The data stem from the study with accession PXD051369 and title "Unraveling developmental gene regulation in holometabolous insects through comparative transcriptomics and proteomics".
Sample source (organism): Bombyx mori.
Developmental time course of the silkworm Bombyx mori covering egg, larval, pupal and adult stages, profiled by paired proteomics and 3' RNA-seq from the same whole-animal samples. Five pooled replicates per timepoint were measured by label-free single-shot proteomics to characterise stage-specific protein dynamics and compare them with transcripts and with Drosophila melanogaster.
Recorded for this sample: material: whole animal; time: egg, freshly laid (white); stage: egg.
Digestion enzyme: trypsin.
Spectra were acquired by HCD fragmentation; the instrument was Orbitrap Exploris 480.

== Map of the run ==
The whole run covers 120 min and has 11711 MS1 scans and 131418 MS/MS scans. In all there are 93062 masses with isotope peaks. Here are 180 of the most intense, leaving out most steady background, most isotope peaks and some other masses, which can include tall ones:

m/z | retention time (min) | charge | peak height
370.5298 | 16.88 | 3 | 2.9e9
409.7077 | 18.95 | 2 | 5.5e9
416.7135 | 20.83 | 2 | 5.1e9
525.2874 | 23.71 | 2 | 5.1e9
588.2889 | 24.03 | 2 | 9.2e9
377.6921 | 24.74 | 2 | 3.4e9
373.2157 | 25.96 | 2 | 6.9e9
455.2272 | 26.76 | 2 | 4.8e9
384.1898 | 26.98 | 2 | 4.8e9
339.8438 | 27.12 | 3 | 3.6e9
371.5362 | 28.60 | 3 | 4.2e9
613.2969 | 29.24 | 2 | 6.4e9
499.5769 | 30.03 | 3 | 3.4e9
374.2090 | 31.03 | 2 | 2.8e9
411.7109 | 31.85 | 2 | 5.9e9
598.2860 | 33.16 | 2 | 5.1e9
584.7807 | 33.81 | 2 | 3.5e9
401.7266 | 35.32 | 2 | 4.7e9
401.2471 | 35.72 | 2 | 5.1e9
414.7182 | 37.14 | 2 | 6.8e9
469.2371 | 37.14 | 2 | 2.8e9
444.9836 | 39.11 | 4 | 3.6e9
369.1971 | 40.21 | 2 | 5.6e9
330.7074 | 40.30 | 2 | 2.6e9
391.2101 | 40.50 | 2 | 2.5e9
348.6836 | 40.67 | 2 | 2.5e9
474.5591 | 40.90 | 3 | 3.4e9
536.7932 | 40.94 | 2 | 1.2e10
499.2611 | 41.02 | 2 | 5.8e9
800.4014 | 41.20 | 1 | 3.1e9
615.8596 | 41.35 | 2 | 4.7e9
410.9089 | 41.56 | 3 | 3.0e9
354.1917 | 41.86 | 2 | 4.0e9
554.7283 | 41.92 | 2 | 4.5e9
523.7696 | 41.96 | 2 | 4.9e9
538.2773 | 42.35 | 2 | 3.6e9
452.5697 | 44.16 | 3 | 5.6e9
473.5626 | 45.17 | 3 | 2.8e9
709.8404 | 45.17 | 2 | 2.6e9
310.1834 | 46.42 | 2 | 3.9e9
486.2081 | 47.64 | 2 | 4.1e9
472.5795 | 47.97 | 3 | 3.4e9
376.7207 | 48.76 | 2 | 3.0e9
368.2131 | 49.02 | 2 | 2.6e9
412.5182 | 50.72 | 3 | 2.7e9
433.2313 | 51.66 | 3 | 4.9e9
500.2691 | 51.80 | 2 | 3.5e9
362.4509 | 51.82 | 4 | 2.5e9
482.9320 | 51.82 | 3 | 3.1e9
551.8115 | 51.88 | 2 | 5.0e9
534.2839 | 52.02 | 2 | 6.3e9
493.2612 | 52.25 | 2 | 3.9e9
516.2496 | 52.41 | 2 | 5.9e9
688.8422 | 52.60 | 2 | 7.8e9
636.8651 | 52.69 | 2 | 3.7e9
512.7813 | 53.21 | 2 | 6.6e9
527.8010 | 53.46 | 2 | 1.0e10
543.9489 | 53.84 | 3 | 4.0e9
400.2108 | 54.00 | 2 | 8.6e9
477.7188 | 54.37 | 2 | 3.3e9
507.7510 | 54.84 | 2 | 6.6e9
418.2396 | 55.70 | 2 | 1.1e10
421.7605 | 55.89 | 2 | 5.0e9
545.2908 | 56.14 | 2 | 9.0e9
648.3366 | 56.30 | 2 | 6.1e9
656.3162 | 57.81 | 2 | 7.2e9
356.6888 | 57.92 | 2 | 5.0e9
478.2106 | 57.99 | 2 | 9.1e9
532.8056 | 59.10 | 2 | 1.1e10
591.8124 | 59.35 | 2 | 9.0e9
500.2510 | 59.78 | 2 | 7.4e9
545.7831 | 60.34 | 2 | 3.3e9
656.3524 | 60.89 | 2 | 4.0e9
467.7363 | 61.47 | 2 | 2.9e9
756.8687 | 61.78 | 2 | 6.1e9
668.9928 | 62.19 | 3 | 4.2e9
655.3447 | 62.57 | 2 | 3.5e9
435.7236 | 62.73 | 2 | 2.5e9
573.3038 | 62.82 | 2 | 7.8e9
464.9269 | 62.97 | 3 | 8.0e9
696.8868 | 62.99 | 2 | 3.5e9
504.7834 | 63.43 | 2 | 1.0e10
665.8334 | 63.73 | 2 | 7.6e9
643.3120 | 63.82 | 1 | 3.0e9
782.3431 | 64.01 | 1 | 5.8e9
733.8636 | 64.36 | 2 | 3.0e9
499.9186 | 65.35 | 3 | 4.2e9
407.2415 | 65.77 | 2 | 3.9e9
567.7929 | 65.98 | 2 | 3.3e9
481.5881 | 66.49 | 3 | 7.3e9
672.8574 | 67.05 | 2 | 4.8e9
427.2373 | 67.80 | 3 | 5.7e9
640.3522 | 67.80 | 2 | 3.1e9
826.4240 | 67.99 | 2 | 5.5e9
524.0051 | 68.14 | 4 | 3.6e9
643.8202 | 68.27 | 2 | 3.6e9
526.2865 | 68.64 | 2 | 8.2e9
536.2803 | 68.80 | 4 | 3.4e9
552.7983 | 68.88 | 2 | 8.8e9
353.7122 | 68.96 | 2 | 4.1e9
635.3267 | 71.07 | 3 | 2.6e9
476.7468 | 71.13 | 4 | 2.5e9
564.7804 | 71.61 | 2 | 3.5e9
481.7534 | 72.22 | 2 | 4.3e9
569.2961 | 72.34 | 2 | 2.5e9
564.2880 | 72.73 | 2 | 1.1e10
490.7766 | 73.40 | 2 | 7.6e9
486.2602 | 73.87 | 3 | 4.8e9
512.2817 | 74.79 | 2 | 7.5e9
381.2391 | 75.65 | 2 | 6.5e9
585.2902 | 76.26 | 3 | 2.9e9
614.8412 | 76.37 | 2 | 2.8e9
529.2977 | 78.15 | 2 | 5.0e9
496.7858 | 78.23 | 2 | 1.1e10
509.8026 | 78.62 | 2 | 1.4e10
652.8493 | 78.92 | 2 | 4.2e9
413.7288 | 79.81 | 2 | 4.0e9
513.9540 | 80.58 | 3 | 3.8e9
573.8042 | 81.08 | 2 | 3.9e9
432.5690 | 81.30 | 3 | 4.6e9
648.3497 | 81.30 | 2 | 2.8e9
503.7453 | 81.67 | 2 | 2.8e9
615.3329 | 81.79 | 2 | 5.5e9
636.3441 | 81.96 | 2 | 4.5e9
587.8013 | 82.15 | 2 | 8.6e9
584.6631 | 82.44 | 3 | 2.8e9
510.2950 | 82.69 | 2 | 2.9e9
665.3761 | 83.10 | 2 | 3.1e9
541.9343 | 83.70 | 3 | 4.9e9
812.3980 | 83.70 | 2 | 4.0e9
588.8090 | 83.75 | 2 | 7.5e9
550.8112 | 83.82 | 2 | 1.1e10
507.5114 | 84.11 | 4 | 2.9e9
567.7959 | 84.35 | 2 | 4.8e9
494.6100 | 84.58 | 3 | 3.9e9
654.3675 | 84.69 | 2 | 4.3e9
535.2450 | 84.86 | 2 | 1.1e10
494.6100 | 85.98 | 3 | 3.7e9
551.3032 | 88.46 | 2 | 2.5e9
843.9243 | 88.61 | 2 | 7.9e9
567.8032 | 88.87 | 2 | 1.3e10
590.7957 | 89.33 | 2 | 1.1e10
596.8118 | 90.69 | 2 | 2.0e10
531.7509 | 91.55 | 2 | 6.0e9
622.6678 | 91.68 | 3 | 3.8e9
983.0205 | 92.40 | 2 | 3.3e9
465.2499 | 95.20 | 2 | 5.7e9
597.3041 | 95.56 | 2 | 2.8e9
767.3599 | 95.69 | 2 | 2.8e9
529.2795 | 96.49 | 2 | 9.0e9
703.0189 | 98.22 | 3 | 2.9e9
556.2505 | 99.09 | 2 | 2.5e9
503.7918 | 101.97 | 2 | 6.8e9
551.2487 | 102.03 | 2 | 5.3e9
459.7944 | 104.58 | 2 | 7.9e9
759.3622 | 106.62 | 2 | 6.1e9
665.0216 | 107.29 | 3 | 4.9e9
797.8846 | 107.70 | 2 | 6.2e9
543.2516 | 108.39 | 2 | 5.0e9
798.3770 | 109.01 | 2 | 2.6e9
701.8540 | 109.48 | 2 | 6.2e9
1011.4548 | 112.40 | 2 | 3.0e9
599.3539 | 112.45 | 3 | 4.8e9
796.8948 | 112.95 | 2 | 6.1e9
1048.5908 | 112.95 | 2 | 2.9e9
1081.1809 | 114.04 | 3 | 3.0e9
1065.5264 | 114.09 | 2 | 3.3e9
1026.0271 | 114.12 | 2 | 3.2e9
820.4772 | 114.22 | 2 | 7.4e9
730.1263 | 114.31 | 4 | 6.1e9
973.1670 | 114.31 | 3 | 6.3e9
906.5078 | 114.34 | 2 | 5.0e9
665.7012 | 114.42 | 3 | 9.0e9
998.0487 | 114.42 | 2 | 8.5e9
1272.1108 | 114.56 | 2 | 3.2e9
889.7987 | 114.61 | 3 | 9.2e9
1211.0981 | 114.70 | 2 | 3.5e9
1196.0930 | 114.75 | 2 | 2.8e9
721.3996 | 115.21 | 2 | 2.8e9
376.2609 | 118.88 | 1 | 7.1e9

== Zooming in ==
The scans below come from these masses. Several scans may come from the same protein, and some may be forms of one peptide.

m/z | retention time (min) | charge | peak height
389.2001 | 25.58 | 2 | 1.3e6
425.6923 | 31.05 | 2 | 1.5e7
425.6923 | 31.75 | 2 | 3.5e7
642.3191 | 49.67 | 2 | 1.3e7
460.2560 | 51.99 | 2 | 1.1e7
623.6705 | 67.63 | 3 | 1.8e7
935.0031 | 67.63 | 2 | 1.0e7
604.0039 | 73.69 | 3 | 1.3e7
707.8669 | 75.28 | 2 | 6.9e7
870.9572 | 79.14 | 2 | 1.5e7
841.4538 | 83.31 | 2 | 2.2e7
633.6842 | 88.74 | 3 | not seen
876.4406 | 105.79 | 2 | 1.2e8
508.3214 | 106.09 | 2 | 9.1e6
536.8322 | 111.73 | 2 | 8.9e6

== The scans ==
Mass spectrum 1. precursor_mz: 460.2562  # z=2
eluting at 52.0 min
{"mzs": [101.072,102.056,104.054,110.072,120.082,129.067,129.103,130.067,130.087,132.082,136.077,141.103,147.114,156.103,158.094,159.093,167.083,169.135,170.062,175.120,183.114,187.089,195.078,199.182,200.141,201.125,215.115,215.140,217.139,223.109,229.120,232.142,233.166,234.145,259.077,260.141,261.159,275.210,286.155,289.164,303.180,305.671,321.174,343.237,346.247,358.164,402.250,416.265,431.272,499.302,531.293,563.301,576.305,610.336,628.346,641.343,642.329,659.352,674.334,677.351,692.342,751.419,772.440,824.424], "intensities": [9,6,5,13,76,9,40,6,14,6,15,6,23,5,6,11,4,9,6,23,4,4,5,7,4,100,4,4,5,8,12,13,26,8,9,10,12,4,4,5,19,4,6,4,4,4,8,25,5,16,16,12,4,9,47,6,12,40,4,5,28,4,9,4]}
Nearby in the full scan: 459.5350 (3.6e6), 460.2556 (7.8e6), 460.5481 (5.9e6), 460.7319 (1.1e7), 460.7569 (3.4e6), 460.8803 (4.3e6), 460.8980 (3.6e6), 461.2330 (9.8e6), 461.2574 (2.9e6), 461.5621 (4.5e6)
Possible peptides:
1. FLQEINR (99%)
Marked peaks:
175.120,y1
289.164,y2
402.250,y3
531.293,y4
659.352,y5
772.440,y6
261.159,b2
158.094,y1-NH3
641.343,y5-H2O
642.329,y5-NH3
321.174,y5-H2O^2
233.166,a2
101.072,Imm-Q
102.056,Imm-E
120.082,Imm-F
Further peaks fit a co-eluting peptide: DIEM[Oxidation]LAGR, 2+, precursor 460.73. Ions: b2 229.120, y2 232.142, y3 303.180, b3 358.164, y4 416.265, y5 563.301, y6 692.342

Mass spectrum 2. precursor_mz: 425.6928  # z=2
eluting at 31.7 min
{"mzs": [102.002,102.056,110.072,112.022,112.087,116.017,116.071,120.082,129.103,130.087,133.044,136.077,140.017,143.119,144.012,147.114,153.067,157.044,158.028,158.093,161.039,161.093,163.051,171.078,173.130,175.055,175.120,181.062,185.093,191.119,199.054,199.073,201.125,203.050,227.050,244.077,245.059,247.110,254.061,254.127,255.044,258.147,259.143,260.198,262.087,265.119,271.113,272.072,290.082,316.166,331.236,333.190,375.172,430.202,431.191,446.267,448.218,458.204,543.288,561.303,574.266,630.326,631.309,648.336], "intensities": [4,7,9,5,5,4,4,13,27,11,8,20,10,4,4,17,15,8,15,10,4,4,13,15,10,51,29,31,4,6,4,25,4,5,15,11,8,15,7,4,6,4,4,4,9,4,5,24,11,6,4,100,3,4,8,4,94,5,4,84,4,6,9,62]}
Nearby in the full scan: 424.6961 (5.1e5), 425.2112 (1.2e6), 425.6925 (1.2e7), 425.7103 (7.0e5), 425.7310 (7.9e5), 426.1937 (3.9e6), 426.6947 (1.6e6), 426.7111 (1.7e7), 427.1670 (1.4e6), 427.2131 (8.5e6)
Possible peptides:
1. C[Carbamidomethyl]ELDSAR (75%)
Marked peaks:
175.120,y1
333.190,y3
448.218,y4
561.303,y5
290.082,b2
158.093,y1-NH3
316.166,y3-NH3
431.191,y4-NH3
543.288,y5-H2O
272.072,b2-H2O
133.044,a1
262.087,a2
375.172,a3
102.056,Imm-E
112.087,Imm-R-NH3

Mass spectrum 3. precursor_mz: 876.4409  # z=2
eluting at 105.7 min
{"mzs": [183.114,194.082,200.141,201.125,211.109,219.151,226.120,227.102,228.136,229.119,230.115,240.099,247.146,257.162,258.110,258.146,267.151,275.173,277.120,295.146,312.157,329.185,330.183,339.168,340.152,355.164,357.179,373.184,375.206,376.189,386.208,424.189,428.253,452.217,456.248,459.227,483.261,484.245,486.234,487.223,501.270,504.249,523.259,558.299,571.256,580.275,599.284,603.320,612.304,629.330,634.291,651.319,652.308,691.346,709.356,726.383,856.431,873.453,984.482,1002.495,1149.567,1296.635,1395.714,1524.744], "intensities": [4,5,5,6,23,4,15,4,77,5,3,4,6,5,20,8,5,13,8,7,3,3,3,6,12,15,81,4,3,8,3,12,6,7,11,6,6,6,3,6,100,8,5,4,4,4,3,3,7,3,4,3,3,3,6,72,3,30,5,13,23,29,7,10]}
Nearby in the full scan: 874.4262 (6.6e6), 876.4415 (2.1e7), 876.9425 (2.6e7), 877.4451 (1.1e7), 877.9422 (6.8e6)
Possible peptides:
1. VQEVFFEFPQPEQK (99%)
Marked peaks:
275.173,y2
501.270,y4
629.330,y5
726.383,y6
873.453,y7
1002.495,y8
1149.567,y9
1296.635,y10
1395.714,y11
1524.744,y12
228.136,b2
357.179,b3
456.248,b4
603.320,b5
257.162,y2-H2O
258.146,y2-NH3
386.208,y3-H2O
483.261,y4-H2O
484.245,y4-NH3
612.304,y5-NH3
709.356,y6-NH3
856.431,y7-NH3
984.482,y8-H2O
211.109,b2-NH3
339.168,b3-H2O
340.152,b3-NH3
200.141,a2
329.185,a3
428.253,a4
201.125,internal-EV-CO
219.151,internal-VF-CO
226.120,internal-PQ
227.102,internal-PE
229.119,internal-EV
230.115,internal-QE-CO
240.099,internal-QE-H2O
247.146,internal-VF
258.110,internal-QE
267.151,internal-FF-CO
277.120,internal-FE
295.146,internal-FF
355.164,internal-QPE
376.189,internal-EVF
424.189,internal-FFE
452.217,internal-PQPE
504.249,internal-QEVF
523.259,internal-EVFF
571.256,internal-FFEF
580.275,internal-PQPEQ

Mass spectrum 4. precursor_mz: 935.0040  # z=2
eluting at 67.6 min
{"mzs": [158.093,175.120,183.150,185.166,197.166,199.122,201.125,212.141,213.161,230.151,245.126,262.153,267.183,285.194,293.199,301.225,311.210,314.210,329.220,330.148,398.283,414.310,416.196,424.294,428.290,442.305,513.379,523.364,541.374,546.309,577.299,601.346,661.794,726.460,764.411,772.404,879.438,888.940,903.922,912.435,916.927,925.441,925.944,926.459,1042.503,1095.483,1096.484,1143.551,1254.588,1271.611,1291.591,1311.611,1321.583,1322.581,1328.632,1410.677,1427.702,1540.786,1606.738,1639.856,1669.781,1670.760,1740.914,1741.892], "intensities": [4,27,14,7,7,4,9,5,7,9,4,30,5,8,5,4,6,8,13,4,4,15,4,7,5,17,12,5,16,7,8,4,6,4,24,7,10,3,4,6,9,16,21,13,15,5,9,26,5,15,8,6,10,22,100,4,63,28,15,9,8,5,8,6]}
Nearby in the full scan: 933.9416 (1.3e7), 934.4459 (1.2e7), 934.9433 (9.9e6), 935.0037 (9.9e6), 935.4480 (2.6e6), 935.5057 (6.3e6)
Possible peptides:
1. KTVIVGQTYDYNNVVR (99%)
Marked peaks:
175.120,y1
601.346,y5
764.411,y6
879.438,y7
1042.503,y8
1143.551,y9
1271.611,y10
1328.632,y11
1427.702,y12
1540.786,y13
1639.856,y14
1740.914,y15
230.151,b2
329.220,b3
442.305,b4
541.374,b5
726.460,b7
158.093,y1-NH3
1254.588,y10-NH3
1311.611,y11-NH3
1410.677,y12-NH3
212.141,b2-H2O
311.210,b3-H2O
424.294,b4-H2O
523.364,b5-H2O
301.225,a3
414.310,a4
513.379,a5
185.166,internal-VI-CO
201.125,internal-TV
213.161,internal-VI
314.210,internal-TVI

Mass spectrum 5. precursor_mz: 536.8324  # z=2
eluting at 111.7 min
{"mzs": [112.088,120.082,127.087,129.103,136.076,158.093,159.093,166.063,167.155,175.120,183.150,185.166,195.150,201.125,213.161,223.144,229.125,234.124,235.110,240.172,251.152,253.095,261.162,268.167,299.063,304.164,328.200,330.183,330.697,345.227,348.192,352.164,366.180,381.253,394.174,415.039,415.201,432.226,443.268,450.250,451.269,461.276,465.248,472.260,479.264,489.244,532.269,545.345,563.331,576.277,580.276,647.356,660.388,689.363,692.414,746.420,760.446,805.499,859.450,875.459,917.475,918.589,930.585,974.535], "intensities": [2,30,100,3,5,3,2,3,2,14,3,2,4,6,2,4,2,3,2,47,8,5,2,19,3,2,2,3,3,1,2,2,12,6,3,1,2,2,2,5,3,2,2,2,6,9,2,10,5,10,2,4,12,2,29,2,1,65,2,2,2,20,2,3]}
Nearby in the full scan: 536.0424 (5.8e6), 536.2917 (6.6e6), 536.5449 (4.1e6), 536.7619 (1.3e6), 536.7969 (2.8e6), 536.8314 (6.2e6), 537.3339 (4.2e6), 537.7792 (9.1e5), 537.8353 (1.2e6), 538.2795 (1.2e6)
Possible peptides:
1. [Carbamidomethyl]-PILFSIVAR (85%)
Marked peaks:
175.120,y1
345.227,y3
545.345,y5
692.414,y6
805.499,y7
918.589,y8
268.167,b2
381.253,b3
158.093,y1-NH3
328.200,y3-NH3
127.087,a1
240.172,a2
185.166,internal-IV-CO
201.125,internal-SI
213.161,internal-IV
235.110,internal-FS
261.162,internal-LF
330.183,internal-LFS-H2O
348.192,internal-LFS
461.276,internal-ILFS
112.088,Imm-R-NH3
120.082,Imm-F

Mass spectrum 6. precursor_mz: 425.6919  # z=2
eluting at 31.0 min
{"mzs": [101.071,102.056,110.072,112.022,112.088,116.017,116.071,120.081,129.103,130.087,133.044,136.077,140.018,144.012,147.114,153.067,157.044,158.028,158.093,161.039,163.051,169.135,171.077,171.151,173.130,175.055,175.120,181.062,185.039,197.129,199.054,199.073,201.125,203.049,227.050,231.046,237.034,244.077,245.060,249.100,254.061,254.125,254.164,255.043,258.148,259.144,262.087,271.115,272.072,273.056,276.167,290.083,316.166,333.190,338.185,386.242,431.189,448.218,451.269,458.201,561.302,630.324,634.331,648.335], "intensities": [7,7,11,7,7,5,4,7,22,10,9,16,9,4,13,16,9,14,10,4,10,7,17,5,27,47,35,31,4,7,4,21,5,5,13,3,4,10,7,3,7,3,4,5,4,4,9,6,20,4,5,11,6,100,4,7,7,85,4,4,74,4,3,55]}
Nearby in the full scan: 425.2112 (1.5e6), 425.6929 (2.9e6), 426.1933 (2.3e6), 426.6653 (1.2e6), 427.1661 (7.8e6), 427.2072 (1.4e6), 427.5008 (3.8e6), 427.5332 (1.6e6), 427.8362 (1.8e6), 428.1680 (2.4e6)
Possible peptides:
1. C[Carbamidomethyl]ELDSAR (70%)
Marked peaks:
175.120,y1
333.190,y3
448.218,y4
561.302,y5
290.083,b2
158.093,y1-NH3
316.166,y3-NH3
431.189,y4-NH3
272.072,b2-H2O
133.044,a1
262.087,a2
102.056,Imm-E
112.088,Imm-R-NH3

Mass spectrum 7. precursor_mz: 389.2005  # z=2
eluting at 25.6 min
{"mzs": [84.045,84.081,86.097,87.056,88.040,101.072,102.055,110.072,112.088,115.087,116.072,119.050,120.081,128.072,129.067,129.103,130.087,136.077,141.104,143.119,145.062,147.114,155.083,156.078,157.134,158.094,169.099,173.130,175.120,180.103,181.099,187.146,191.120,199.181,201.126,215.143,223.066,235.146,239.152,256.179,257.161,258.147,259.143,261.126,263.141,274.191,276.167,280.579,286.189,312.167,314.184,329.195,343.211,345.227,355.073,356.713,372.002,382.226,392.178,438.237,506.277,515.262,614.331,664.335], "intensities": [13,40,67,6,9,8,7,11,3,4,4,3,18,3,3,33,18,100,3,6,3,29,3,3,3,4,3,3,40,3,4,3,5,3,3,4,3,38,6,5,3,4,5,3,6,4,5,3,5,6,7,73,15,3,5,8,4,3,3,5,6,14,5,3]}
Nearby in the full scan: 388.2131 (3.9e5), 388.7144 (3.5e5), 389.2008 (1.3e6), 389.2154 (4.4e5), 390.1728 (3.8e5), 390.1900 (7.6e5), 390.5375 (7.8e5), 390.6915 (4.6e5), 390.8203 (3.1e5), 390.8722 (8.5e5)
Possible peptides:
1. YVADPGR (80%)
Marked peaks:
175.120,y1
329.195,y3
515.262,y5
614.331,y6
263.141,b2
158.094,y1-NH3
312.167,y3-NH3
235.146,a2
88.040,Imm-D
112.088,Imm-R-NH3
136.077,Imm-Y

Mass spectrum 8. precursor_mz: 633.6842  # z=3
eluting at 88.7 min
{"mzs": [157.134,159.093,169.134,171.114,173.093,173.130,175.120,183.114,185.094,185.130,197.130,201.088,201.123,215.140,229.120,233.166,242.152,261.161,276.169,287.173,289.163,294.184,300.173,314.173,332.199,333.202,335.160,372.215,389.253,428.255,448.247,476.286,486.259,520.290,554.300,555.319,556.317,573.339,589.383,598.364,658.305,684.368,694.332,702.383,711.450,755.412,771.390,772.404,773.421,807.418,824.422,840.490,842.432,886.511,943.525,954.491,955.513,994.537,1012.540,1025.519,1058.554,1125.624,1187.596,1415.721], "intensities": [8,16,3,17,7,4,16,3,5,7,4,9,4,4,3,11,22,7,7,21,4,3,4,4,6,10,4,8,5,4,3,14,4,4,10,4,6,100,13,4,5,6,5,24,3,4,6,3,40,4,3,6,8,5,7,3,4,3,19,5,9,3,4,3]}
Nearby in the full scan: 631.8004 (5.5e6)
Possible peptides:
1. GIAIKDLEN[Deamidated]GLAEPSITR as its M+1 isotope (90%)
Marked peaks:
175.120,y1
276.169,y2
389.253,y3
476.286,y4
573.339,y5
287.173,y5^2
702.383,y6
773.421,y7
886.511,y8
943.525,y9
1058.554,y10
1187.596,y11
1415.721,y13
772.404,y14^2
171.114,b2
242.152,b3
598.364,b6
711.450,b7
840.490,b8
955.513,b9
1012.540,b10
1125.624,b11
556.317,y5-NH3
684.368,y6-H2O
755.412,y7-H2O
233.166,b5-H2O^2
994.537,b10-H2O
157.134,internal-IA-CO
173.093,internal-AE-CO
173.130,internal-SI-CO
183.114,internal-SI-H2O
185.094,internal-PS
185.130,internal-IA
197.130,internal-IT-H2O
201.088,internal-AE
201.123,internal-SI
215.140,internal-IT
229.120,internal-DL
314.173,internal-LAE
428.255,internal-AIKD
486.259,internal-KDLE

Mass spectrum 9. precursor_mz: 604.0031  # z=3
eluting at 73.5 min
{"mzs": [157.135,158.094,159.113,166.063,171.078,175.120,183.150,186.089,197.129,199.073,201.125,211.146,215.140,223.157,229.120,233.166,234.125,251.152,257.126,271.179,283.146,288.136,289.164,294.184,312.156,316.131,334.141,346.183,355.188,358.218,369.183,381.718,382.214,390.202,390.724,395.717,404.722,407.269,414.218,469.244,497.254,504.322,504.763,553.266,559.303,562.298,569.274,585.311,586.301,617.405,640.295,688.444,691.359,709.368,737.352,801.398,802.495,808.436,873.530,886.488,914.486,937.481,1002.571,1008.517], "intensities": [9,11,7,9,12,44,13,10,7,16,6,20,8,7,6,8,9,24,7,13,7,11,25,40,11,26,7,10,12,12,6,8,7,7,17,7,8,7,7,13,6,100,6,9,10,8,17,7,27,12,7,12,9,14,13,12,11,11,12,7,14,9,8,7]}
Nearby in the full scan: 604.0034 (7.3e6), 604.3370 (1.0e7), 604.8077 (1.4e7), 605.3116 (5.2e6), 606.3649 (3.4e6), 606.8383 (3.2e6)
Possible peptides:
1. KVHEQSVEANAIPLFK (99%)
Marked peaks:
294.184,y2
407.269,y3
504.322,y4
617.405,y5
688.444,y6
802.495,y7
873.530,y8
1002.571,y9
709.368,b6
355.188,b6^2
808.436,b7
404.722,b7^2
937.481,b8
469.244,b8^2
1008.517,b9
504.763,b9^2
211.146,b2-NH3
691.359,b6-H2O
346.183,b6-H2O^2
395.717,b7-H2O^2
553.266,b10-NH3^2
257.126,internal-ANA
358.218,internal-PLF

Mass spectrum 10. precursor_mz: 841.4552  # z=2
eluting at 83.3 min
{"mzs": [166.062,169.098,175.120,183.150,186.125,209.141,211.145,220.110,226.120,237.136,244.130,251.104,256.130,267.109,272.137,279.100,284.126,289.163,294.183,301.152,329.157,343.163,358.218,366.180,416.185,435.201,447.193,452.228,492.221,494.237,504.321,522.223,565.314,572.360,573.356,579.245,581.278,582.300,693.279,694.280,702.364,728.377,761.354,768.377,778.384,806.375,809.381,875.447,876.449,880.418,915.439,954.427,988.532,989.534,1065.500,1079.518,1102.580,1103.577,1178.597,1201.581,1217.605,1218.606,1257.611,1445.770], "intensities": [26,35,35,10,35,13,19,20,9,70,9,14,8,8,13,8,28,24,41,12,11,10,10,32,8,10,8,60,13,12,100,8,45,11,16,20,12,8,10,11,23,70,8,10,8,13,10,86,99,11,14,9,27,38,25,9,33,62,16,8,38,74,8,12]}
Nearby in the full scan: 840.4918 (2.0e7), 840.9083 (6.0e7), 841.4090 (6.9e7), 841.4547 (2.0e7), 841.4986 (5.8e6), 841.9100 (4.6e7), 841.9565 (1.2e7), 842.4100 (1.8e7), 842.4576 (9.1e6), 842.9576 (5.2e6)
Relative to scan 9, the neutral mass is about 128.09 Da lighter. Recurring here: scan 9's y2 and y4. Moved by the same mass: that scan's b8 to 809.381 (b7 here), b9 to 880.418 (b8 here).
Possible peptides:
1. VHEQSVEANAIPLFK (99%)
Marked peaks:
294.183,y2
504.321,y4
1445.770,y13
237.136,b2
366.180,b3
494.237,b4
809.381,b7
880.418,b8
1065.500,b10
1178.597,b11
209.141,a2

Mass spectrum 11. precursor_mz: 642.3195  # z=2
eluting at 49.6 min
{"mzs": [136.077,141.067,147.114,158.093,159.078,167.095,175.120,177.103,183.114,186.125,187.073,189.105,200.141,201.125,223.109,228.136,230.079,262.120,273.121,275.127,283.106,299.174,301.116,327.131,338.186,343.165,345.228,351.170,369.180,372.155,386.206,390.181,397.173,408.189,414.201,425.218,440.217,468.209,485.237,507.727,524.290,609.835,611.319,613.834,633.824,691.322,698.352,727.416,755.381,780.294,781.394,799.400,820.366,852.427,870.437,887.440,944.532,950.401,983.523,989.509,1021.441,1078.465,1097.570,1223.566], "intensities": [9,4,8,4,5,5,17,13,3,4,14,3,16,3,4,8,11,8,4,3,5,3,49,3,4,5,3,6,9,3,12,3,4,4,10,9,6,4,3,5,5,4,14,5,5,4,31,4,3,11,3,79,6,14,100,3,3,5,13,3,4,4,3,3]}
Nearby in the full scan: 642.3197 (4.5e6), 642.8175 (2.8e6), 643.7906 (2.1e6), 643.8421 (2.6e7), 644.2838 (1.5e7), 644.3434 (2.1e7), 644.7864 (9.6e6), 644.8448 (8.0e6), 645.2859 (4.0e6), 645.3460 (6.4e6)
Possible peptides:
1. ADNLATSSVSYR (99%)
Marked peaks:
175.120,y1
338.186,y2
425.218,y3
524.290,y4
611.319,y5
698.352,y6
799.400,y7
870.437,y8
983.523,y9
1097.570,y10
187.073,b2
301.116,b3
414.201,b4
485.237,b5
158.093,y1-NH3
408.189,y3-NH3
781.394,y7-H2O
852.427,y8-H2O
283.106,b3-H2O
397.173,b4-NH3
468.209,b5-NH3
159.078,a2
273.121,a3
386.206,a4
200.141,internal-NL-CO
228.136,internal-NL
230.079,internal-DN
299.174,internal-NLA
343.165,internal-DNL
136.077,Imm-Y

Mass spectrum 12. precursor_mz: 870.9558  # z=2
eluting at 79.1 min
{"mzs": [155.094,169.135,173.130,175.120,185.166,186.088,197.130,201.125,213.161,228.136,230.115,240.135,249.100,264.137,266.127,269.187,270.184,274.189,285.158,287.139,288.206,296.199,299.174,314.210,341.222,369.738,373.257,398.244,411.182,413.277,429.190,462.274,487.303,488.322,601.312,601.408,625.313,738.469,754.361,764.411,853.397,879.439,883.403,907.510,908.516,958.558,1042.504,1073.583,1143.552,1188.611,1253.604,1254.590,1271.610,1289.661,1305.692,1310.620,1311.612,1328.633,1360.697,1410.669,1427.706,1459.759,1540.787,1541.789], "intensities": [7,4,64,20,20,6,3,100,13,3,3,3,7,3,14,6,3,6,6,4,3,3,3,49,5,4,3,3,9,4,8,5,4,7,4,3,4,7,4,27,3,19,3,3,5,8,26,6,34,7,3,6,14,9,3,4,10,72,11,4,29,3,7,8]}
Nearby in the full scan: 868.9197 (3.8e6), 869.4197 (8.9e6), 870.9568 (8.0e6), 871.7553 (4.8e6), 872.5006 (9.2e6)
Against scan 4, this peptide measures about 128.10 Da lighter. Shared peaks include scan 4's y6, y7, y8, y9, y10, y11, y12 and y13. Shifted by that mass: that scan's b3 to 201.125 (b2 here), b4 to 314.210 (b3 here), b5 to 413.277 (b4 here).
Possible peptides:
1. TVIVGQTYDYNNVVR (99%)
Marked peaks:
175.120,y1
274.189,y2
373.257,y3
487.303,y4
764.411,y6
879.439,y7
1042.504,y8
1143.552,y9
1271.610,y10
1328.633,y11
1427.706,y12
1540.787,y13
201.125,b2
314.210,b3
413.277,b4
1253.604,y10-H2O
1310.620,y11-H2O
1311.612,y11-NH3
1410.669,y12-NH3
296.199,b3-H2O
173.130,a2
185.166,internal-VI-CO
186.088,internal-GQ
213.161,internal-VI
230.115,internal-QT
270.184,internal-IVG
285.158,internal-VGQ
287.139,internal-GQT
398.244,internal-IVGQ
1541.789,y13 M+1

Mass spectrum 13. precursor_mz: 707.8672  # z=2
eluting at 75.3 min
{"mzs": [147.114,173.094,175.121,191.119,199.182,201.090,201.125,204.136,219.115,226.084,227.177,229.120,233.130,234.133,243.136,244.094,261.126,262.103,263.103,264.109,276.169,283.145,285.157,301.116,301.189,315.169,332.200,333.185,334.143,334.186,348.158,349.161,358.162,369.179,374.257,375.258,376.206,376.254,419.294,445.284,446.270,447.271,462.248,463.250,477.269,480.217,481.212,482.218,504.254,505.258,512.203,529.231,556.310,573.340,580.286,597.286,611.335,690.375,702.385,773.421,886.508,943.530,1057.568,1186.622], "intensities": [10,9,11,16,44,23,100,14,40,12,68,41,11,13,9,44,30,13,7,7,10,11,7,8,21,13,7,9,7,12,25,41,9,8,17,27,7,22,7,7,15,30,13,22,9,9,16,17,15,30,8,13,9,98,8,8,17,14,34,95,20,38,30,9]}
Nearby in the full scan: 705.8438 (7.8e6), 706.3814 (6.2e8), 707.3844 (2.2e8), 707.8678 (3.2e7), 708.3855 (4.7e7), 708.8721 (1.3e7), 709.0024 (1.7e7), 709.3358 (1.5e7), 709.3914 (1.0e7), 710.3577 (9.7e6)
Possible peptides:
1. DLENGLAEPSITR (99%)
Marked peaks:
175.121,y1
276.169,y2
573.340,y5
702.385,y6
773.421,y7
886.508,y8
943.530,y9
1057.568,y10
1186.622,y11
229.120,b2
358.162,b3
529.231,b5
556.310,y5-NH3
512.203,b5-NH3
201.125,a2
285.157,internal-NGL
301.116,internal-ENG

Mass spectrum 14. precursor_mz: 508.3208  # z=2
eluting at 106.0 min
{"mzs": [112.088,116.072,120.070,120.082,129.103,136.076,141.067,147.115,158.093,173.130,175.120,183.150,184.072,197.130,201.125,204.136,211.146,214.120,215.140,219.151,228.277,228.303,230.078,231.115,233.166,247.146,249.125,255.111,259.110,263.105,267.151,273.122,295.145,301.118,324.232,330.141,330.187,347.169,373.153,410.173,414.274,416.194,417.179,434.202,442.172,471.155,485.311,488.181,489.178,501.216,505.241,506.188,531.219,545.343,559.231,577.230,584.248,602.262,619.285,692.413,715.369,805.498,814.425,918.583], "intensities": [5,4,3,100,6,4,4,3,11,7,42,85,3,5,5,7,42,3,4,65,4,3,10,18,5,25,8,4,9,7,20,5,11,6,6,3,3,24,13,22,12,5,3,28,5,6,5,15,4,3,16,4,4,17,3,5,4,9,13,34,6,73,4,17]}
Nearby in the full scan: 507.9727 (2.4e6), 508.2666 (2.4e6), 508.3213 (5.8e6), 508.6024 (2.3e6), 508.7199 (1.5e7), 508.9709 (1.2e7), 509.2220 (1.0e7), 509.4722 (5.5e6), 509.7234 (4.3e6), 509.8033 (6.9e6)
Compared with scan 5, the neutral mass is about 57.02 Da lighter. Shared peaks include scan 5's y1, y5, y6, y7 and y8. Shifted by that mass: scan 5's b2 to 211.146, b3 to 324.232.
Possible peptides:
1. PILFSIVAR (99%)
Marked peaks:
175.120,y1
545.343,y5
692.413,y6
805.498,y7
918.583,y8
211.146,b2
324.232,b3
158.093,y1-NH3
183.150,a2
173.130,internal-SI-CO
201.125,internal-SI
112.088,Imm-R-NH3
120.082,Imm-F

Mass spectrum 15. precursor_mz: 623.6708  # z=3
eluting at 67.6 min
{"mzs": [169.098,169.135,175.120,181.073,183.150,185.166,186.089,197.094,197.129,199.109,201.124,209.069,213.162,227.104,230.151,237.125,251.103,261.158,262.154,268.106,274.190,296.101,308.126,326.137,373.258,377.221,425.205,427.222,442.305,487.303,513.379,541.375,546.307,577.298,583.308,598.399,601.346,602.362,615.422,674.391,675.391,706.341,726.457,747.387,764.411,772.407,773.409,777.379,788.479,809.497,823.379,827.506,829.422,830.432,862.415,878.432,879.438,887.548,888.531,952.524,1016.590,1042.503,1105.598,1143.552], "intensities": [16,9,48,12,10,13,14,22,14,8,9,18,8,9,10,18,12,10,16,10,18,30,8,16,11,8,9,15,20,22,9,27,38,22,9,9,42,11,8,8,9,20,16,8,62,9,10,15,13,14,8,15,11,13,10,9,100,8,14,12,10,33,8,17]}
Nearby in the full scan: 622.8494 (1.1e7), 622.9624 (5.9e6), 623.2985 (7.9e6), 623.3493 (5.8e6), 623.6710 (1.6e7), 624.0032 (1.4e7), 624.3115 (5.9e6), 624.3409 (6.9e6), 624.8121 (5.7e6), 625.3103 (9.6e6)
The same neutral mass as scan 4, in a different charge state and at about the same time. Recurring here: that scan's b5, b7, y1, y5, y6, y7, y8 and y9.
Possible peptides:
1. KTVIVGQTYDYNNVVR (99%)
Marked peaks:
175.120,y1
274.190,y2
373.258,y3
487.303,y4
601.346,y5
764.411,y6
879.438,y7
1042.503,y8
1143.552,y9
230.151,b2
442.305,b4
541.375,b5
598.399,b6
726.457,b7
827.506,b8
1105.598,b10
747.387,y6-NH3
862.415,y7-NH3
809.497,b8-H2O
513.379,a5
185.166,internal-VI-CO
186.089,internal-GQ
201.124,internal-TV
213.162,internal-VI

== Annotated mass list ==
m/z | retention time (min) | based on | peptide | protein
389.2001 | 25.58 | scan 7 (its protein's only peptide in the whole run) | YVADPGR (uncertain) | LCP30, if the peptide is right (rests on one peptide)
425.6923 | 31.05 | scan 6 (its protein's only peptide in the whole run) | C[Carbamidomethyl]ELDSAR (uncertain) | Macoilin (A0A8R2M653), if the peptide is right (rests on one peptide)
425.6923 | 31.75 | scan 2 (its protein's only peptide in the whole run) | C[Carbamidomethyl]ELDSAR (uncertain) | Macoilin (A0A8R2M653), if the peptide is right (rests on one peptide)
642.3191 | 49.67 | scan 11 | ADNLATSSVSYR | Synaptobrevin (Q157R9)
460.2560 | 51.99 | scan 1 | FLQEINR | GST C-terminal domain-containing protein (A0A8R2AMZ9)
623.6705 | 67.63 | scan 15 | KTVIVGQTYDYNNVVR | Uncharacterized protein (A0A8R1WF36)
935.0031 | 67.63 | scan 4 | KTVIVGQTYDYNNVVR | Uncharacterized protein (A0A8R1WF36)
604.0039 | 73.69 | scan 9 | KVHEQSVEANAIPLFK | Uncharacterized protein (A0A8R1WF36)
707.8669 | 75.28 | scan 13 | DLENGLAEPSITR | Uncharacterized protein (A0A8R1WF36)
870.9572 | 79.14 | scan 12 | TVIVGQTYDYNNVVR | Uncharacterized protein (A0A8R1WF36)
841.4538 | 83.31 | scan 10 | VHEQSVEANAIPLFK | Uncharacterized protein (A0A8R1WF36)
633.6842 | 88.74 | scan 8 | GIAIKDLEN[Deamidated]GLAEPSITR as its M+1 isotope | Uncharacterized protein (A0A8R1WF36)
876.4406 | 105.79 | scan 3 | VQEVFFEFPQPEQK | Uncharacterized protein (A0A8R1WF36)
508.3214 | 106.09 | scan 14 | PILFSIVAR | Synaptobrevin (Q157R9)
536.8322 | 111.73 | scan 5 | [Carbamidomethyl]-PILFSIVAR | Synaptobrevin (Q157R9)

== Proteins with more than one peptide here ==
- Scans 3, 4, 8, 9, 10, 12, 13 and 15: 7 peptides of Uncharacterized protein (A0A8R1WF36). These scans cover residues 20-51, 53-66 and 69-86 of its 114 residues.
- Scans 5, 11 and 14: 2 peptides of Synaptobrevin (733071, Q157R9). These scans cover residues 2-10 and 159-170 of its 217 residues.